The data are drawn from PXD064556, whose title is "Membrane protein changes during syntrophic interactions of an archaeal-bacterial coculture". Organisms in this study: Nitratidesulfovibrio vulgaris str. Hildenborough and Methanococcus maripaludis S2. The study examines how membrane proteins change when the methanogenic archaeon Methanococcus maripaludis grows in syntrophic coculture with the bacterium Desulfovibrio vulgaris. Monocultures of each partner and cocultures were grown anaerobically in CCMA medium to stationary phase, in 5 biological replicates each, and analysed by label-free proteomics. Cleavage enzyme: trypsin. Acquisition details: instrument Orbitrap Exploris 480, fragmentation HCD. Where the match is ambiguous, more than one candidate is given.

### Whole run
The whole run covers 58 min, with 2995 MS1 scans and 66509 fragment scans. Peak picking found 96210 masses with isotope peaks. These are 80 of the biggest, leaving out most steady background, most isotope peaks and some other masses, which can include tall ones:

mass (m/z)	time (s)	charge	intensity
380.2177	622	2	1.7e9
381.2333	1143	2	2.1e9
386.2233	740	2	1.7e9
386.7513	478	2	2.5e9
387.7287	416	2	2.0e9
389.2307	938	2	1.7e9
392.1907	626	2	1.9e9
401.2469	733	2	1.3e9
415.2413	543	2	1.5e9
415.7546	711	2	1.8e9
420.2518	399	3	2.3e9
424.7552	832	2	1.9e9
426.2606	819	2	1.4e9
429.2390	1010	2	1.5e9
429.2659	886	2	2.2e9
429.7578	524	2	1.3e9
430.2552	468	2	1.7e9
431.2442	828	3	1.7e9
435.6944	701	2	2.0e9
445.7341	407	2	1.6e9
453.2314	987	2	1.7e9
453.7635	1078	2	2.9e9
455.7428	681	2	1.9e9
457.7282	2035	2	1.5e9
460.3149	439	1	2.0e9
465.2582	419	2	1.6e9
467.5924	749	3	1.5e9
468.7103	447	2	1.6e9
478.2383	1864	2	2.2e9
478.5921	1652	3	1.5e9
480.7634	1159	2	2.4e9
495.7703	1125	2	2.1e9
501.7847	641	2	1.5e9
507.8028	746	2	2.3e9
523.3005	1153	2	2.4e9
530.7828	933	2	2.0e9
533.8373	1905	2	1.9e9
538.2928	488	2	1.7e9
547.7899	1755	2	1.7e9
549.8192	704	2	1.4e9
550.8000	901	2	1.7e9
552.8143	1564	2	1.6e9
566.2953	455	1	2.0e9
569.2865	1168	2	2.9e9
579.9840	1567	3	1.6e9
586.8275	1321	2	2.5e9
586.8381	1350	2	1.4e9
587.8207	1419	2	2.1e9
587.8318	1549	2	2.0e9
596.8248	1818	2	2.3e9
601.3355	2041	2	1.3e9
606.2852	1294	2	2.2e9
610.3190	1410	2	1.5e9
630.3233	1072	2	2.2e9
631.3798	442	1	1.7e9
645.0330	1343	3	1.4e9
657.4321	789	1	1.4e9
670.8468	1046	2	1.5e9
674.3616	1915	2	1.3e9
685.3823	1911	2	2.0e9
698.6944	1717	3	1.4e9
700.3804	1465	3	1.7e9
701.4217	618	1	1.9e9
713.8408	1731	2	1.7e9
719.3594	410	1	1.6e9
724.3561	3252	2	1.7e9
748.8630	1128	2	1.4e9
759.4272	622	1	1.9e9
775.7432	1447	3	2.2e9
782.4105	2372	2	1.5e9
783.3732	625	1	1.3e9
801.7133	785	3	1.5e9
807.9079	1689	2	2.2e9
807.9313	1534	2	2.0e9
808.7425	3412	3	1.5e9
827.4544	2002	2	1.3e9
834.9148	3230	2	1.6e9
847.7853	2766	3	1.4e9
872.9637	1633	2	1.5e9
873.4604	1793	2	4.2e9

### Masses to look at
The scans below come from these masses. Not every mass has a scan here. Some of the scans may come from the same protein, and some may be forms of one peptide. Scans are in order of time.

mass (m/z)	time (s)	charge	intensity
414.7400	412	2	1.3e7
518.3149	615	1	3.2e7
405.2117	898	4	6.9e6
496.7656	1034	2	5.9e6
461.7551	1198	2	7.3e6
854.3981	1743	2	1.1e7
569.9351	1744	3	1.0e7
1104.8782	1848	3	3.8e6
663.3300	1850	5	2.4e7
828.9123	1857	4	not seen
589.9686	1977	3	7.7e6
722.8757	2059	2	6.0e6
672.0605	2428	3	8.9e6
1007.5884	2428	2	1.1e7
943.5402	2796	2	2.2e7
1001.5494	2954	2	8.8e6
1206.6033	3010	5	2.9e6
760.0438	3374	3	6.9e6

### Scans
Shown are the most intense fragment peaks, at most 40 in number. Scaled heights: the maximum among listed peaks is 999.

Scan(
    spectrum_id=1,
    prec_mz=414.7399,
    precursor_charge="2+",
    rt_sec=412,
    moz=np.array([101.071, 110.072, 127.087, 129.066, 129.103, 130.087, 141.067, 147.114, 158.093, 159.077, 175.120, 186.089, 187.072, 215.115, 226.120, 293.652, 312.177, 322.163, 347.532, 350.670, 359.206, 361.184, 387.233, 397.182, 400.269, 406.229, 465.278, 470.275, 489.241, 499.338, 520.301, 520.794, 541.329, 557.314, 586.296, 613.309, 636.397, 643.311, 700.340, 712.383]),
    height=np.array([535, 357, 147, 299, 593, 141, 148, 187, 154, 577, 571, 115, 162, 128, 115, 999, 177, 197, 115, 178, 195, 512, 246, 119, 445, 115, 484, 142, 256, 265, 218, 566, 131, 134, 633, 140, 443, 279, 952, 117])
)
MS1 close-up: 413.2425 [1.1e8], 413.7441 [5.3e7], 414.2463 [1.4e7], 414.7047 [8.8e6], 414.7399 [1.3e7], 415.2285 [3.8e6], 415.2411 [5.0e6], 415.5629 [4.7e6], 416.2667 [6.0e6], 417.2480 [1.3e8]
Fragment assignments: y1-NH3+ = 158.093; y1+ = 175.120; y3+ = 359.206; prec-NH3++ = 406.229; b4+ = 470.275; b5+ = 557.314; y5-NH3+ = 613.309; y6-NH3+ = 712.383
Possible sequences:
* VVRDSPR, 90%

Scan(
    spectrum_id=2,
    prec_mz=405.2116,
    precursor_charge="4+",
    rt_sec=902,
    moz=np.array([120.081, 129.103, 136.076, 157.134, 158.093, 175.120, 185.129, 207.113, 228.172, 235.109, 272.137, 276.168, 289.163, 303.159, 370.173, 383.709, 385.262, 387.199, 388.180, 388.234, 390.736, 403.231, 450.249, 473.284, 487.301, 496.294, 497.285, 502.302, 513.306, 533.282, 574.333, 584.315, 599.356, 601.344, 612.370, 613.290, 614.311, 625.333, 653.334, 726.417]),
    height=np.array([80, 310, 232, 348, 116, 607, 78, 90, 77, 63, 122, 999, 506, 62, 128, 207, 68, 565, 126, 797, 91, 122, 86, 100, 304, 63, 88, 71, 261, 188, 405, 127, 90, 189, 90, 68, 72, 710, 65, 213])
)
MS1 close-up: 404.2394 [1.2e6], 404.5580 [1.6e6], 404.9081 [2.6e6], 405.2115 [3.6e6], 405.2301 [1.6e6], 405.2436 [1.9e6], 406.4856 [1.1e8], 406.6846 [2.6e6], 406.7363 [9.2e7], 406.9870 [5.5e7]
Fragment assignments: none made
Possible sequences: none found
Several fragments fit a peptide of similar m/z: VKVADVNVVNR (3+), giving y1+ = 175.120; b2+ = 228.172; y2+ = 289.163; y3+ = 388.234; y4+ = 487.301; b5+ = 513.306; y5+ = 601.344; b6+ = 612.370; b7+ = 726.417

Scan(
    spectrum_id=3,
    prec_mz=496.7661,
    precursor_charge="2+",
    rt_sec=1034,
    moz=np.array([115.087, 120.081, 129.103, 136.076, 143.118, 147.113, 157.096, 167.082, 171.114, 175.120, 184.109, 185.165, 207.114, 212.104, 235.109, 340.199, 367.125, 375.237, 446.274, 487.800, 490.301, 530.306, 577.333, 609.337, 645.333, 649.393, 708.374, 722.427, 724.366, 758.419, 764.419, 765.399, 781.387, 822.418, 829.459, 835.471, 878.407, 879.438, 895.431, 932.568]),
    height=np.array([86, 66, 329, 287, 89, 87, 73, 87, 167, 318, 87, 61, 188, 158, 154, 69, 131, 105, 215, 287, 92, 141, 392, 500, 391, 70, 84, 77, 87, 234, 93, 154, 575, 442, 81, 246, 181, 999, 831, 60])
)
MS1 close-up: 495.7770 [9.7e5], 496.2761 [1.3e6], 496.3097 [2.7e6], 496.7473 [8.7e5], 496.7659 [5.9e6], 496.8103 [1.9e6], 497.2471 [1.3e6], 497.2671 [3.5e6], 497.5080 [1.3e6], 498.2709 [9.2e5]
Fragment assignments: a2+ = 143.118; b2+ = 171.114; y1+ = 175.120; y4+ = 490.301; y5+ = 577.333; y6+ = 708.374; y7+ = 765.399; y8+ = 822.418; y9+ = 879.438
Possible sequences:
* LGGGMSTLTR, 99%

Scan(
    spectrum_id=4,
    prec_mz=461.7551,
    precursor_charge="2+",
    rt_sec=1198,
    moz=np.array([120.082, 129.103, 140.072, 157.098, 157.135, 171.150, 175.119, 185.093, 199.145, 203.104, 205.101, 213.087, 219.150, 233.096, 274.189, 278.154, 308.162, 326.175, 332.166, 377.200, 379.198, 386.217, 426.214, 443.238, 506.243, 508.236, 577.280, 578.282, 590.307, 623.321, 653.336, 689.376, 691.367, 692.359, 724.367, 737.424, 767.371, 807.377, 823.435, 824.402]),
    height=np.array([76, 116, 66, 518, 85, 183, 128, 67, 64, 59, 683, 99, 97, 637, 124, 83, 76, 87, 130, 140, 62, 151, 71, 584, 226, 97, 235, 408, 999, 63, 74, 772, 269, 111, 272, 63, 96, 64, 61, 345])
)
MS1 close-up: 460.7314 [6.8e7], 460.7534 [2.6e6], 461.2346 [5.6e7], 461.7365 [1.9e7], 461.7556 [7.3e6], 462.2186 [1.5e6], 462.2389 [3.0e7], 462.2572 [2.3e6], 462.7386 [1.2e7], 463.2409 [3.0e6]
Fragment assignments: F immonium = 120.082; a2+ = 171.150; y1+ = 175.119; b2+ = 199.145; y2+ = 274.189; y5+ = 623.321; y6+ = 724.367; y7+ = 823.435
Possible sequences:
* VVTSFDVR, 90%
Apparently also in the isolation window: TMVFGPGGR (2+), giving b2+ = 233.096; b3+ = 332.166; y4+ = 386.217; y5+ = 443.238; y6+ = 590.307; y7+ = 689.376

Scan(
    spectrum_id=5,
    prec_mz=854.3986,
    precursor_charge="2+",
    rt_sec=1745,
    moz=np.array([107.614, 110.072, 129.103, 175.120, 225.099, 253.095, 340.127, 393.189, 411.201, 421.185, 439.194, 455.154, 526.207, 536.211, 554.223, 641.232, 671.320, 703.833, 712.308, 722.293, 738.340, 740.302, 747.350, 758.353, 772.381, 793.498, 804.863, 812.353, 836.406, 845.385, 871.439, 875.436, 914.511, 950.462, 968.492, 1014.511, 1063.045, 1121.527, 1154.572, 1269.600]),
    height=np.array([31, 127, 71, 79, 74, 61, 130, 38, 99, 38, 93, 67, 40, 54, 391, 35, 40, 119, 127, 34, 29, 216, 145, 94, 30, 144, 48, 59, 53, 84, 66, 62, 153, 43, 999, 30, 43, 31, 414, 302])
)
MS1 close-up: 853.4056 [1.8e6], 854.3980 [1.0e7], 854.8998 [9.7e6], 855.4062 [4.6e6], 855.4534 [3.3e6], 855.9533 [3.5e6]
Fragment assignments: H immonium = 110.072; y1+ = 175.120; internal SH = 225.099; internal HD = 253.095; internal DSH = 340.127; a4+ = 411.201; b4-H2O+ = 421.185; b4+ = 439.194; internal DSHD = 455.154; internal SHDW = 526.207; b5-H2O+ = 536.211; b5+ = 554.223; y5+ = 671.320; y11++ = 703.833; a6+ = 712.308; b6-H2O+ = 722.293; y12-H2O++ = 738.340; b6+ = 740.302; y12++ = 747.350; y6+ = 758.353; y13++ = 804.863; prec-H2O++ = 845.385; y7+ = 871.439; y8+ = 968.492; y9+ = 1154.572; y10+ = 1269.600
Possible sequences:
* VDSHDWPLSTTMYR, 99%

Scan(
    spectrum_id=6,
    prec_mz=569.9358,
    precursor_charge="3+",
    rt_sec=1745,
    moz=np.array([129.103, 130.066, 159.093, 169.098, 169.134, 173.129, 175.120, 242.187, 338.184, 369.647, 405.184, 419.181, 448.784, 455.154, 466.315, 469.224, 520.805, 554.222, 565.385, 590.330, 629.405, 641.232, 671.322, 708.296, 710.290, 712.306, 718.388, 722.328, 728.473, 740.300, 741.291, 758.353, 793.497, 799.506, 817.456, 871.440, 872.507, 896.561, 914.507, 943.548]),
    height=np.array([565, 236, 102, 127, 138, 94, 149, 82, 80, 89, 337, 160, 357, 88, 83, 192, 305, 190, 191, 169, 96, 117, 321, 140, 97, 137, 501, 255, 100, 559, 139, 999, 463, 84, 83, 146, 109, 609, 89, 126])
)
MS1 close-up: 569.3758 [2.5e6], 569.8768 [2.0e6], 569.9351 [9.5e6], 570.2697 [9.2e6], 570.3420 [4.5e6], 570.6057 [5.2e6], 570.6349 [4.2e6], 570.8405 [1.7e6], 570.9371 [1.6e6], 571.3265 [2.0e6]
Same neutral mass as scan 5, in a different charge state and at about the same time. Shared peaks include that scan's b5+, b6+, y1+, y5+, y6+ and y7+.
Fragment assignments: W immonium = 159.093; y1+ = 175.120; y2+ = 338.184; b7++ = 419.181; internal DSHD = 455.154; y3+ = 469.224; b5+ = 554.222; y5+ = 671.322; a6+ = 712.306; b6+ = 740.300; y6+ = 758.353; y7+ = 871.440
Possible sequences:
* VDSHDWPLSTTMYR, 99%
Apparently also in the isolation window: RLPVVLDPVGAGASSLR (3+), giving b4+ = 466.315; b5+ = 565.385; y6+ = 590.330; y8+ = 718.388; b7+ = 793.497; y9+ = 817.456; y10+ = 914.507

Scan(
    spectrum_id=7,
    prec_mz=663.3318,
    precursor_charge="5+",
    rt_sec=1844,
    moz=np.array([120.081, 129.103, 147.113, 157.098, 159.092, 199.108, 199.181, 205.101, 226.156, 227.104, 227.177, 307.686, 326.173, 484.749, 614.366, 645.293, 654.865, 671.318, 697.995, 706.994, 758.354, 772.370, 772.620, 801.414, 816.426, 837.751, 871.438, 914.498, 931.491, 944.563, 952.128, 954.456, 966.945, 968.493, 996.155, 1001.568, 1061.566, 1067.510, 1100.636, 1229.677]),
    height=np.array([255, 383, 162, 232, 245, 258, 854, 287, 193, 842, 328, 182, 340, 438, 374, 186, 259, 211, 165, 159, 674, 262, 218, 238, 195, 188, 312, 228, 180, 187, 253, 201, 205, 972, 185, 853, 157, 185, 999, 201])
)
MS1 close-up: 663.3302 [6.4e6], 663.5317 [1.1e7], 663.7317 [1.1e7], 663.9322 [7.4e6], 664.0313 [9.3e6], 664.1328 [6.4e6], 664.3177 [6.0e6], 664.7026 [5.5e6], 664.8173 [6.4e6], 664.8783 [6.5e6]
Compared with scan 6, this peptide measures about 1604.84 Da heavier. The peaks in common include scan 6's y5+, y6+ and y7+.
Fragment assignments: W immonium = 159.092; a2+ = 199.181; b2+ = 227.177; internal DLP = 326.173; y8++ = 484.749; y5+ = 671.318; y6+ = 758.354; y21+++ = 837.751; y7+ = 871.438; y24+++ = 952.128; y8+ = 968.493
Possible sequences:
* ILTMDDLPKPDHTKVDSHDWPLSTTMYR, 90%
Apparently also in the isolation window: KFAEPEVLFLSDPRVDK (3+), giving y1+ = 147.113; y5+ = 614.366; b7+ = 801.414; y7+ = 816.426; b8+ = 914.498; b9+ = 1061.566

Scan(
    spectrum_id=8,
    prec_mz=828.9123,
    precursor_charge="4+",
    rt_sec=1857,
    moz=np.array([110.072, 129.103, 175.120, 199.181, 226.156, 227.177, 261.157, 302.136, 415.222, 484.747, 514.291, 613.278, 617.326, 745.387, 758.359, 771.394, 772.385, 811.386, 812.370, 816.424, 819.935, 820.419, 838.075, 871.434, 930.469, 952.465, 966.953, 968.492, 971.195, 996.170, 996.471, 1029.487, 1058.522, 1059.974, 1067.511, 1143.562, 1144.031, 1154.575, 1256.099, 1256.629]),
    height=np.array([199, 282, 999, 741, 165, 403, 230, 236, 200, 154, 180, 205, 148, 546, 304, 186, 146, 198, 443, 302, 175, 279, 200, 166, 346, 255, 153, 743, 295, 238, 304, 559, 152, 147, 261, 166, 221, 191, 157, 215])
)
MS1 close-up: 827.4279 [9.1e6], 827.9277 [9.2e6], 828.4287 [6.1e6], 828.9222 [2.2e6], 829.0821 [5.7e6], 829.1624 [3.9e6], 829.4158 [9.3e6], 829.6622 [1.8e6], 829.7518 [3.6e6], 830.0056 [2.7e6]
Same neutral mass as scan 7, in a different charge state and at about the same time. Shared peaks include that scan's b2+, y6+, y7+, y8+ and y8++.
Fragment assignments: H immonium = 110.072; y1+ = 175.120; a2+ = 199.181; internal PK = 226.156; b2+ = 227.177; internal VDS = 302.136; y8++ = 484.747; y6+ = 758.359; y7+ = 871.434; y8+ = 968.492; y26+++ = 1029.487; y9+ = 1154.575; y21++ = 1256.099
Possible sequences:
* ILTMDDLPKPDHTKVDSHDWPLSTTMYR, 90%

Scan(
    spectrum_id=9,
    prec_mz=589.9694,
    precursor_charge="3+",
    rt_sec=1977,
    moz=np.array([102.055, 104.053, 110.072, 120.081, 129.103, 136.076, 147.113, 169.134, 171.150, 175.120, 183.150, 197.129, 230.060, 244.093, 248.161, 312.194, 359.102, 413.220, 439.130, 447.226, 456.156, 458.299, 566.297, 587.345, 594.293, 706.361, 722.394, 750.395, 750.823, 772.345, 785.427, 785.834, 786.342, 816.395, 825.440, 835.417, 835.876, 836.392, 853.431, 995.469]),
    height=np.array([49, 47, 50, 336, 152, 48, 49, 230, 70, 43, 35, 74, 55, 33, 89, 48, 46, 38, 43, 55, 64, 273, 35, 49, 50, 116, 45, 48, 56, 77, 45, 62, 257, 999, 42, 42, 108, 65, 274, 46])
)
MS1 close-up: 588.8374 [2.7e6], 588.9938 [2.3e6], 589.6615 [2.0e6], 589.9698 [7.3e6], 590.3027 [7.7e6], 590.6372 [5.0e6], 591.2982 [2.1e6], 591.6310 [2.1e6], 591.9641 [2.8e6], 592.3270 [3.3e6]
Fragment assignments: none made
Possible sequences: unidentified

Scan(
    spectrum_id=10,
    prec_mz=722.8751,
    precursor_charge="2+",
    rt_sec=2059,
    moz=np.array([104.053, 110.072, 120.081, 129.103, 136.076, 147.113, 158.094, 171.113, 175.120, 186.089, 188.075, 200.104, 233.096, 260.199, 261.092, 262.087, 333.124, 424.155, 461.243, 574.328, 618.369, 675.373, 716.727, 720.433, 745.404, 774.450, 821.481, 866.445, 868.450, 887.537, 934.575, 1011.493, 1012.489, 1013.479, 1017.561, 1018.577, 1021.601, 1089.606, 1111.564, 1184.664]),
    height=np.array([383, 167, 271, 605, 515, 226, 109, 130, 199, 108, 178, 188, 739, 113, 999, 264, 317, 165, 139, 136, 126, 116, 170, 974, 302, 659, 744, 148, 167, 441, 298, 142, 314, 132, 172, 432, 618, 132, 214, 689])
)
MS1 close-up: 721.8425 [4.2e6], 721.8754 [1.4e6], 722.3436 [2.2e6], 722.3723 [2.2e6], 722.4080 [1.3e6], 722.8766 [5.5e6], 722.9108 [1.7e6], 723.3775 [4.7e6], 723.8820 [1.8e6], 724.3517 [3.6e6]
Fragment assignments: M immonium = 104.053; y1-H2O+ = 129.103; Y immonium = 136.076; y1+ = 147.113; a2+ = 233.096; y2+ = 260.199; b2+ = 261.092; b3+ = 424.155; internal PSYL = 461.243; internal PSYLL = 574.328; y6+ = 720.433; y7+ = 821.481; y8+ = 934.575; y9+ = 1021.601; y10+ = 1184.664
Possible sequences:
* MEYSLTPSYLLK, 99%

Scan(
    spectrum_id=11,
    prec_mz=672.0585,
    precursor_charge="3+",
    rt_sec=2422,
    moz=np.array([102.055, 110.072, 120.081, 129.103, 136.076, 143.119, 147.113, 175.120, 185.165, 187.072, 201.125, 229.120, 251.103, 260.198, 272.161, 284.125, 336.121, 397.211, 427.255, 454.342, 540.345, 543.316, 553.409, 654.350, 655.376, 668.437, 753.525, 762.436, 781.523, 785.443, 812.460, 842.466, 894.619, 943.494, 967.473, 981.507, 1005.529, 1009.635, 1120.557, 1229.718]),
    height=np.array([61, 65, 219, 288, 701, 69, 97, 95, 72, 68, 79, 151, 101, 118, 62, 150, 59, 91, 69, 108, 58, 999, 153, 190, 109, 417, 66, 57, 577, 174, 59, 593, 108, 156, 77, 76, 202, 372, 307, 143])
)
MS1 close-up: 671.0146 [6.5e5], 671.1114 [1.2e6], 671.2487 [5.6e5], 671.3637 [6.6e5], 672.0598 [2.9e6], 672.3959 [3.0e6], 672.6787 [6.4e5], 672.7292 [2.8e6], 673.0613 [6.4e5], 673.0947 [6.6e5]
Fragment assignments: E immonium = 102.055; y1-H2O+ = 129.103; Y immonium = 136.076; y1+ = 147.113; internal GE = 187.072; internal DI-CO = 201.125; internal DI = 229.120; y2+ = 260.198; y5++ = 272.161; internal EPG = 284.125; internal DYG = 336.121; internal GLEP = 397.211; internal IVVD = 427.255; b4+ = 454.342; y5+ = 543.316; b5+ = 553.409; y6-H2O+ = 654.350; b6+ = 668.437; a7+ = 753.525; b7+ = 781.523; y7+ = 785.443; y8+ = 842.466; y9+ = 1005.529; b9+ = 1009.635; y10+ = 1120.557; b11+ = 1229.718
Possible sequences:
* KIIVVDIIDYGLEPGEIK, 99%

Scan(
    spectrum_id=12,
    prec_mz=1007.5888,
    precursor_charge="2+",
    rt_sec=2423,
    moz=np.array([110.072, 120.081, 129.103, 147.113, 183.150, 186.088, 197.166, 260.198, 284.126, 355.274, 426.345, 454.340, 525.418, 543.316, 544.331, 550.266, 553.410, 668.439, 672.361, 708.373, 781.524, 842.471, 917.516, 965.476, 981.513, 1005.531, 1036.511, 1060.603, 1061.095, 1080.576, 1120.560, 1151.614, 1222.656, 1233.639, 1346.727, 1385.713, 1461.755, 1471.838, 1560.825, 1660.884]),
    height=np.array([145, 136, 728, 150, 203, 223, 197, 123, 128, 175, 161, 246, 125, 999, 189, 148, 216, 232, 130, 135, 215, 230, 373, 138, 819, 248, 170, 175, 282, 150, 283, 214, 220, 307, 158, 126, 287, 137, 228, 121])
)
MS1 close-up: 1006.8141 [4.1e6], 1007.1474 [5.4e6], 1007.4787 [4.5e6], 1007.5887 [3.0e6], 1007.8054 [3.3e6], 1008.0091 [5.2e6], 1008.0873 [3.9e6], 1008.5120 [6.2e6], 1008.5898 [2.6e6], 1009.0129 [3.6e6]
The same neutral mass as scan 11, at another charge and at about the same time. Shared peaks include scan 11's b6+, b7+, y1+, y2+, y5+, y8+, y9+ and y10+.
Fragment assignments: y1-H2O+ = 129.103; y1+ = 147.113; y2+ = 260.198; internal EPG = 284.126; b3+ = 355.274; a4+ = 426.345; b4+ = 454.340; a5+ = 525.418; y5+ = 543.316; b5+ = 553.410; b6+ = 668.439; y6+ = 672.361; b7+ = 781.524; y8+ = 842.471; y9+ = 1005.531; y10+ = 1120.560; y11+ = 1233.639; y12+ = 1346.727; y13+ = 1461.755; b13+ = 1471.838; y14+ = 1560.825
Possible sequences:
* KIIVVDIIDYGLEPGEIK, 99%
Apparently also in the isolation window: EAANPFYAAVPGIVASYM[Oxidation]K (2+), giving y9+ = 981.513; y10+ = 1080.576; y11+ = 1151.614; y12+ = 1222.656; y13+ = 1385.713

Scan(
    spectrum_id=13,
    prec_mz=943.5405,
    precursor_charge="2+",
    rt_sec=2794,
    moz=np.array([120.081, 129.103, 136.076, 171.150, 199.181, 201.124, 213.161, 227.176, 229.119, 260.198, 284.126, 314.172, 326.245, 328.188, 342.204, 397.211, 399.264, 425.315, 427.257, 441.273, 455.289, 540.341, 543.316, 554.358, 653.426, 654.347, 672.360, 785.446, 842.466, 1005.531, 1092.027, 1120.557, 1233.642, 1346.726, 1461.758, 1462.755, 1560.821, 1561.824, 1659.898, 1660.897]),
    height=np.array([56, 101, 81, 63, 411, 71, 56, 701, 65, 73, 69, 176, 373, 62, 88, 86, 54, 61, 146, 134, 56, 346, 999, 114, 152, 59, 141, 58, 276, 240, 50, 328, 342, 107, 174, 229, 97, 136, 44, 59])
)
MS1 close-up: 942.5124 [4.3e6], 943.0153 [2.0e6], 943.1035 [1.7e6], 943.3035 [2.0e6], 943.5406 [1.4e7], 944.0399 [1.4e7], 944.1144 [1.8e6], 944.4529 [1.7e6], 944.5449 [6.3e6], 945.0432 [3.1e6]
Compared with scan 11, the neutral mass is about 128.09 Da lighter. The peaks in common include scan 11's y2+, y5+, y7+, y8+, y9+ and y10+. Shifted by that mass: that scan's b4+ to 326.245 (b3+ here), b5+ to 425.315 (b4+ here), b6+ to 540.341 (b5+ here), b7+ to 653.426 (b6+ here).
Fragment assignments: y1-H2O+ = 129.103; Y immonium = 136.076; a2+ = 199.181; internal DI-CO = 201.124; internal IV = 213.161; b2+ = 227.176; internal DI = 229.119; y2+ = 260.198; internal EPG = 284.126; internal VVD = 314.172; b3+ = 326.245; internal VDI = 328.188; internal DII = 342.204; internal GLEP = 397.211; b4+ = 425.315; internal IVVD = 427.257; internal VDII = 441.273; b5+ = 540.341; y5+ = 543.316; b6+ = 653.426; y6-H2O+ = 654.347; y6+ = 672.360; y7+ = 785.446; y8+ = 842.466; y9+ = 1005.531; y10+ = 1120.557; y11+ = 1233.642; y12+ = 1346.726; y13+ = 1461.758; y13+ 13C = 1462.755; y14+ = 1560.821; y14+ 13C = 1561.824; y15+ = 1659.898; y15+ 13C = 1660.897
Possible sequences:
* IIVVDIIDYGLEPGEIK, 99%

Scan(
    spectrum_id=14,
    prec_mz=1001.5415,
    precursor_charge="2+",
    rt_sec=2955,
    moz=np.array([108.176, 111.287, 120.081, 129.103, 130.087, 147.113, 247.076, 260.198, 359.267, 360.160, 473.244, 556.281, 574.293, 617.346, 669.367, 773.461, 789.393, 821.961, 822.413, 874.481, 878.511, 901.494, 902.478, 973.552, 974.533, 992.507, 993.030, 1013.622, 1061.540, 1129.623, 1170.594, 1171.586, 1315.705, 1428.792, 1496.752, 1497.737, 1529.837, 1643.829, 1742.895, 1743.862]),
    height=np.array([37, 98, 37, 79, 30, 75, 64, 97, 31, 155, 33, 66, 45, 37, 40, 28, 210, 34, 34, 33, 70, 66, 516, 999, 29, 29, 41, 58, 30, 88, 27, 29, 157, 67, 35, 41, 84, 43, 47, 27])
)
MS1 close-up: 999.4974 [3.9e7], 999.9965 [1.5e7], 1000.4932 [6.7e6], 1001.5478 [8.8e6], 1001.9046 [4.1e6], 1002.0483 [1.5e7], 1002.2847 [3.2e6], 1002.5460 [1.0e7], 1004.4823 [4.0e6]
Fragment assignments: y1-H2O+ = 129.103; y1-NH3+ = 130.087; y1+ = 147.113; b2+ = 247.076; y2+ = 260.198; y3+ = 359.267; b3+ = 360.160; b4+ = 473.244; b5-H2O+ = 556.281; b5+ = 574.293; y5+ = 617.346; b6-H2O+ = 669.367; y6+ = 773.461; y13++ = 821.961; b13++ = 822.413; y14++ = 878.511; prec-NH3++ = 993.030; y9+ = 1129.623; y10+ = 1315.705; y11+ = 1428.792; b12-H2O+ = 1496.752; b12-NH3+ = 1497.737; y12+ = 1529.837; b13+ = 1643.829; b14+ = 1742.895
Possible sequences:
* MDLLTLWNLEREEVLK, 99%

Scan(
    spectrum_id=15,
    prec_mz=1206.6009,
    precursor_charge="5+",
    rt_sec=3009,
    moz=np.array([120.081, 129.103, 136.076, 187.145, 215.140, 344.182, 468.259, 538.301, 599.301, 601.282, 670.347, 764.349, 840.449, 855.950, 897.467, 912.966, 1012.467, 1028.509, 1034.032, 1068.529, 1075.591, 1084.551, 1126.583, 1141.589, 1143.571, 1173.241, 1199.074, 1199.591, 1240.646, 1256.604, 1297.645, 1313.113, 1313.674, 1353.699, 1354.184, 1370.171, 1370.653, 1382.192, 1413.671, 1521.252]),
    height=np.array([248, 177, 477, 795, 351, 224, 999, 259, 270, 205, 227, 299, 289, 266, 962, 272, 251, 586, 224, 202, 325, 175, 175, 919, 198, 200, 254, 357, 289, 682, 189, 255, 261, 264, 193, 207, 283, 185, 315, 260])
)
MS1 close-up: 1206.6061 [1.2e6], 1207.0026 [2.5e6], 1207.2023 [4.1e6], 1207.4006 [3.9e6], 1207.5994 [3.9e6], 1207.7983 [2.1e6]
Fragment assignments: none made
Possible sequences: no confident match

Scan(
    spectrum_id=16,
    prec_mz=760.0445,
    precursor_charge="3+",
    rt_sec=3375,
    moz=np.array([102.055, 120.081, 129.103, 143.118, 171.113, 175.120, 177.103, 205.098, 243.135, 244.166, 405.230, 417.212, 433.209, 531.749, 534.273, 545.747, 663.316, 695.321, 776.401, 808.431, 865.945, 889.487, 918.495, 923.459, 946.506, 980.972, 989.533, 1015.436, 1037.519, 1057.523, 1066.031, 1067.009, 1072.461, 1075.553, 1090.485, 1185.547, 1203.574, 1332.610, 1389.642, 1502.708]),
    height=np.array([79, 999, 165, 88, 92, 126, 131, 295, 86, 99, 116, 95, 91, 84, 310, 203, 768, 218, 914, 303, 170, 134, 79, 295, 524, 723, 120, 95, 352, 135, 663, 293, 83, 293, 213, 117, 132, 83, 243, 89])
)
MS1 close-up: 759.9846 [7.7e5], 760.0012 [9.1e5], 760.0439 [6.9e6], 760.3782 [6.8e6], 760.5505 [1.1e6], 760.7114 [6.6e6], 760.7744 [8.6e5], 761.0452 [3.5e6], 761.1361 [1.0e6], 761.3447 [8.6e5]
Fragment assignments: E immonium = 102.055; F immonium = 120.081; internal GL-CO = 143.118; internal GL = 171.113; y1+ = 175.120; a2+ = 177.103; b2+ = 205.098; internal LE = 243.135; y3+ = 405.230; b4+ = 433.209; y4+ = 534.273; b10++ = 545.747; y5+ = 663.316; b13++ = 695.321; y6+ = 776.401; y14++ = 808.431; y15++ = 865.945; y7+ = 889.487; y16++ = 923.459; y8+ = 946.506; y17++ = 980.972; y18++ = 1037.519; y19++ = 1066.031; y9+ = 1075.553; b10+ = 1090.485; b11+ = 1203.574; b12+ = 1332.610; b13+ = 1389.642; b14+ = 1502.708
Possible sequences:
* FGLDDDAREALEGIIEEMVR, 99%

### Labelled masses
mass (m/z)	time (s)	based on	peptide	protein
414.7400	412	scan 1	VVRDSPR	fruD
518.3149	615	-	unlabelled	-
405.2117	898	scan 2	unlabelled	-
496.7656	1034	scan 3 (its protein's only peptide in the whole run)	LGGGMSTLTR	DUF342 domain-containing protein (Q72ED7) (rests on one peptide)
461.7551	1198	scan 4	VVTSFDVR	Uncharacterized protein (Q72D58)
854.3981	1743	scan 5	VDSHDWPLSTTMYR	fruD
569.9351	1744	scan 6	VDSHDWPLSTTMYR	fruD
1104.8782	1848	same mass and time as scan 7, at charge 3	ILTMDDLPKPDHTKVDSHDWPLSTTMYR	fruD
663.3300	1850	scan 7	ILTMDDLPKPDHTKVDSHDWPLSTTMYR	fruD
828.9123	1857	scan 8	ILTMDDLPKPDHTKVDSHDWPLSTTMYR	fruD
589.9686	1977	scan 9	unlabelled	-
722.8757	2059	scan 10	MEYSLTPSYLLK	fruD
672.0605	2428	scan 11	KIIVVDIIDYGLEPGEIK	fruD
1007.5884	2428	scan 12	KIIVVDIIDYGLEPGEIK	fruD
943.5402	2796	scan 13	IIVVDIIDYGLEPGEIK	fruD
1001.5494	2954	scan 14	MDLLTLWNLEREEVLK	argF
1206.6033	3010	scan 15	unlabelled	-
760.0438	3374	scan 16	FGLDDDAREALEGIIEEMVR	Uncharacterized protein (Q72D58)

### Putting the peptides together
- Scans 1, 5, 6, 7, 8, 10, 11, 12 and 13: 6 peptides of Coenzyme F420-reducing hydrogenase delta subunit (fruD, Q6LXG8, Methanococcus maripaludis). These scans cover residues 23-34 and 96-148 of its 196 residues.
- Scans 4 and 16: 2 peptides of Uncharacterized protein (DVU_1071, Q72D58, Nitratidesulfovibrio vulgaris). These scans cover residues 81-100 and 112-119 of its 196 residues.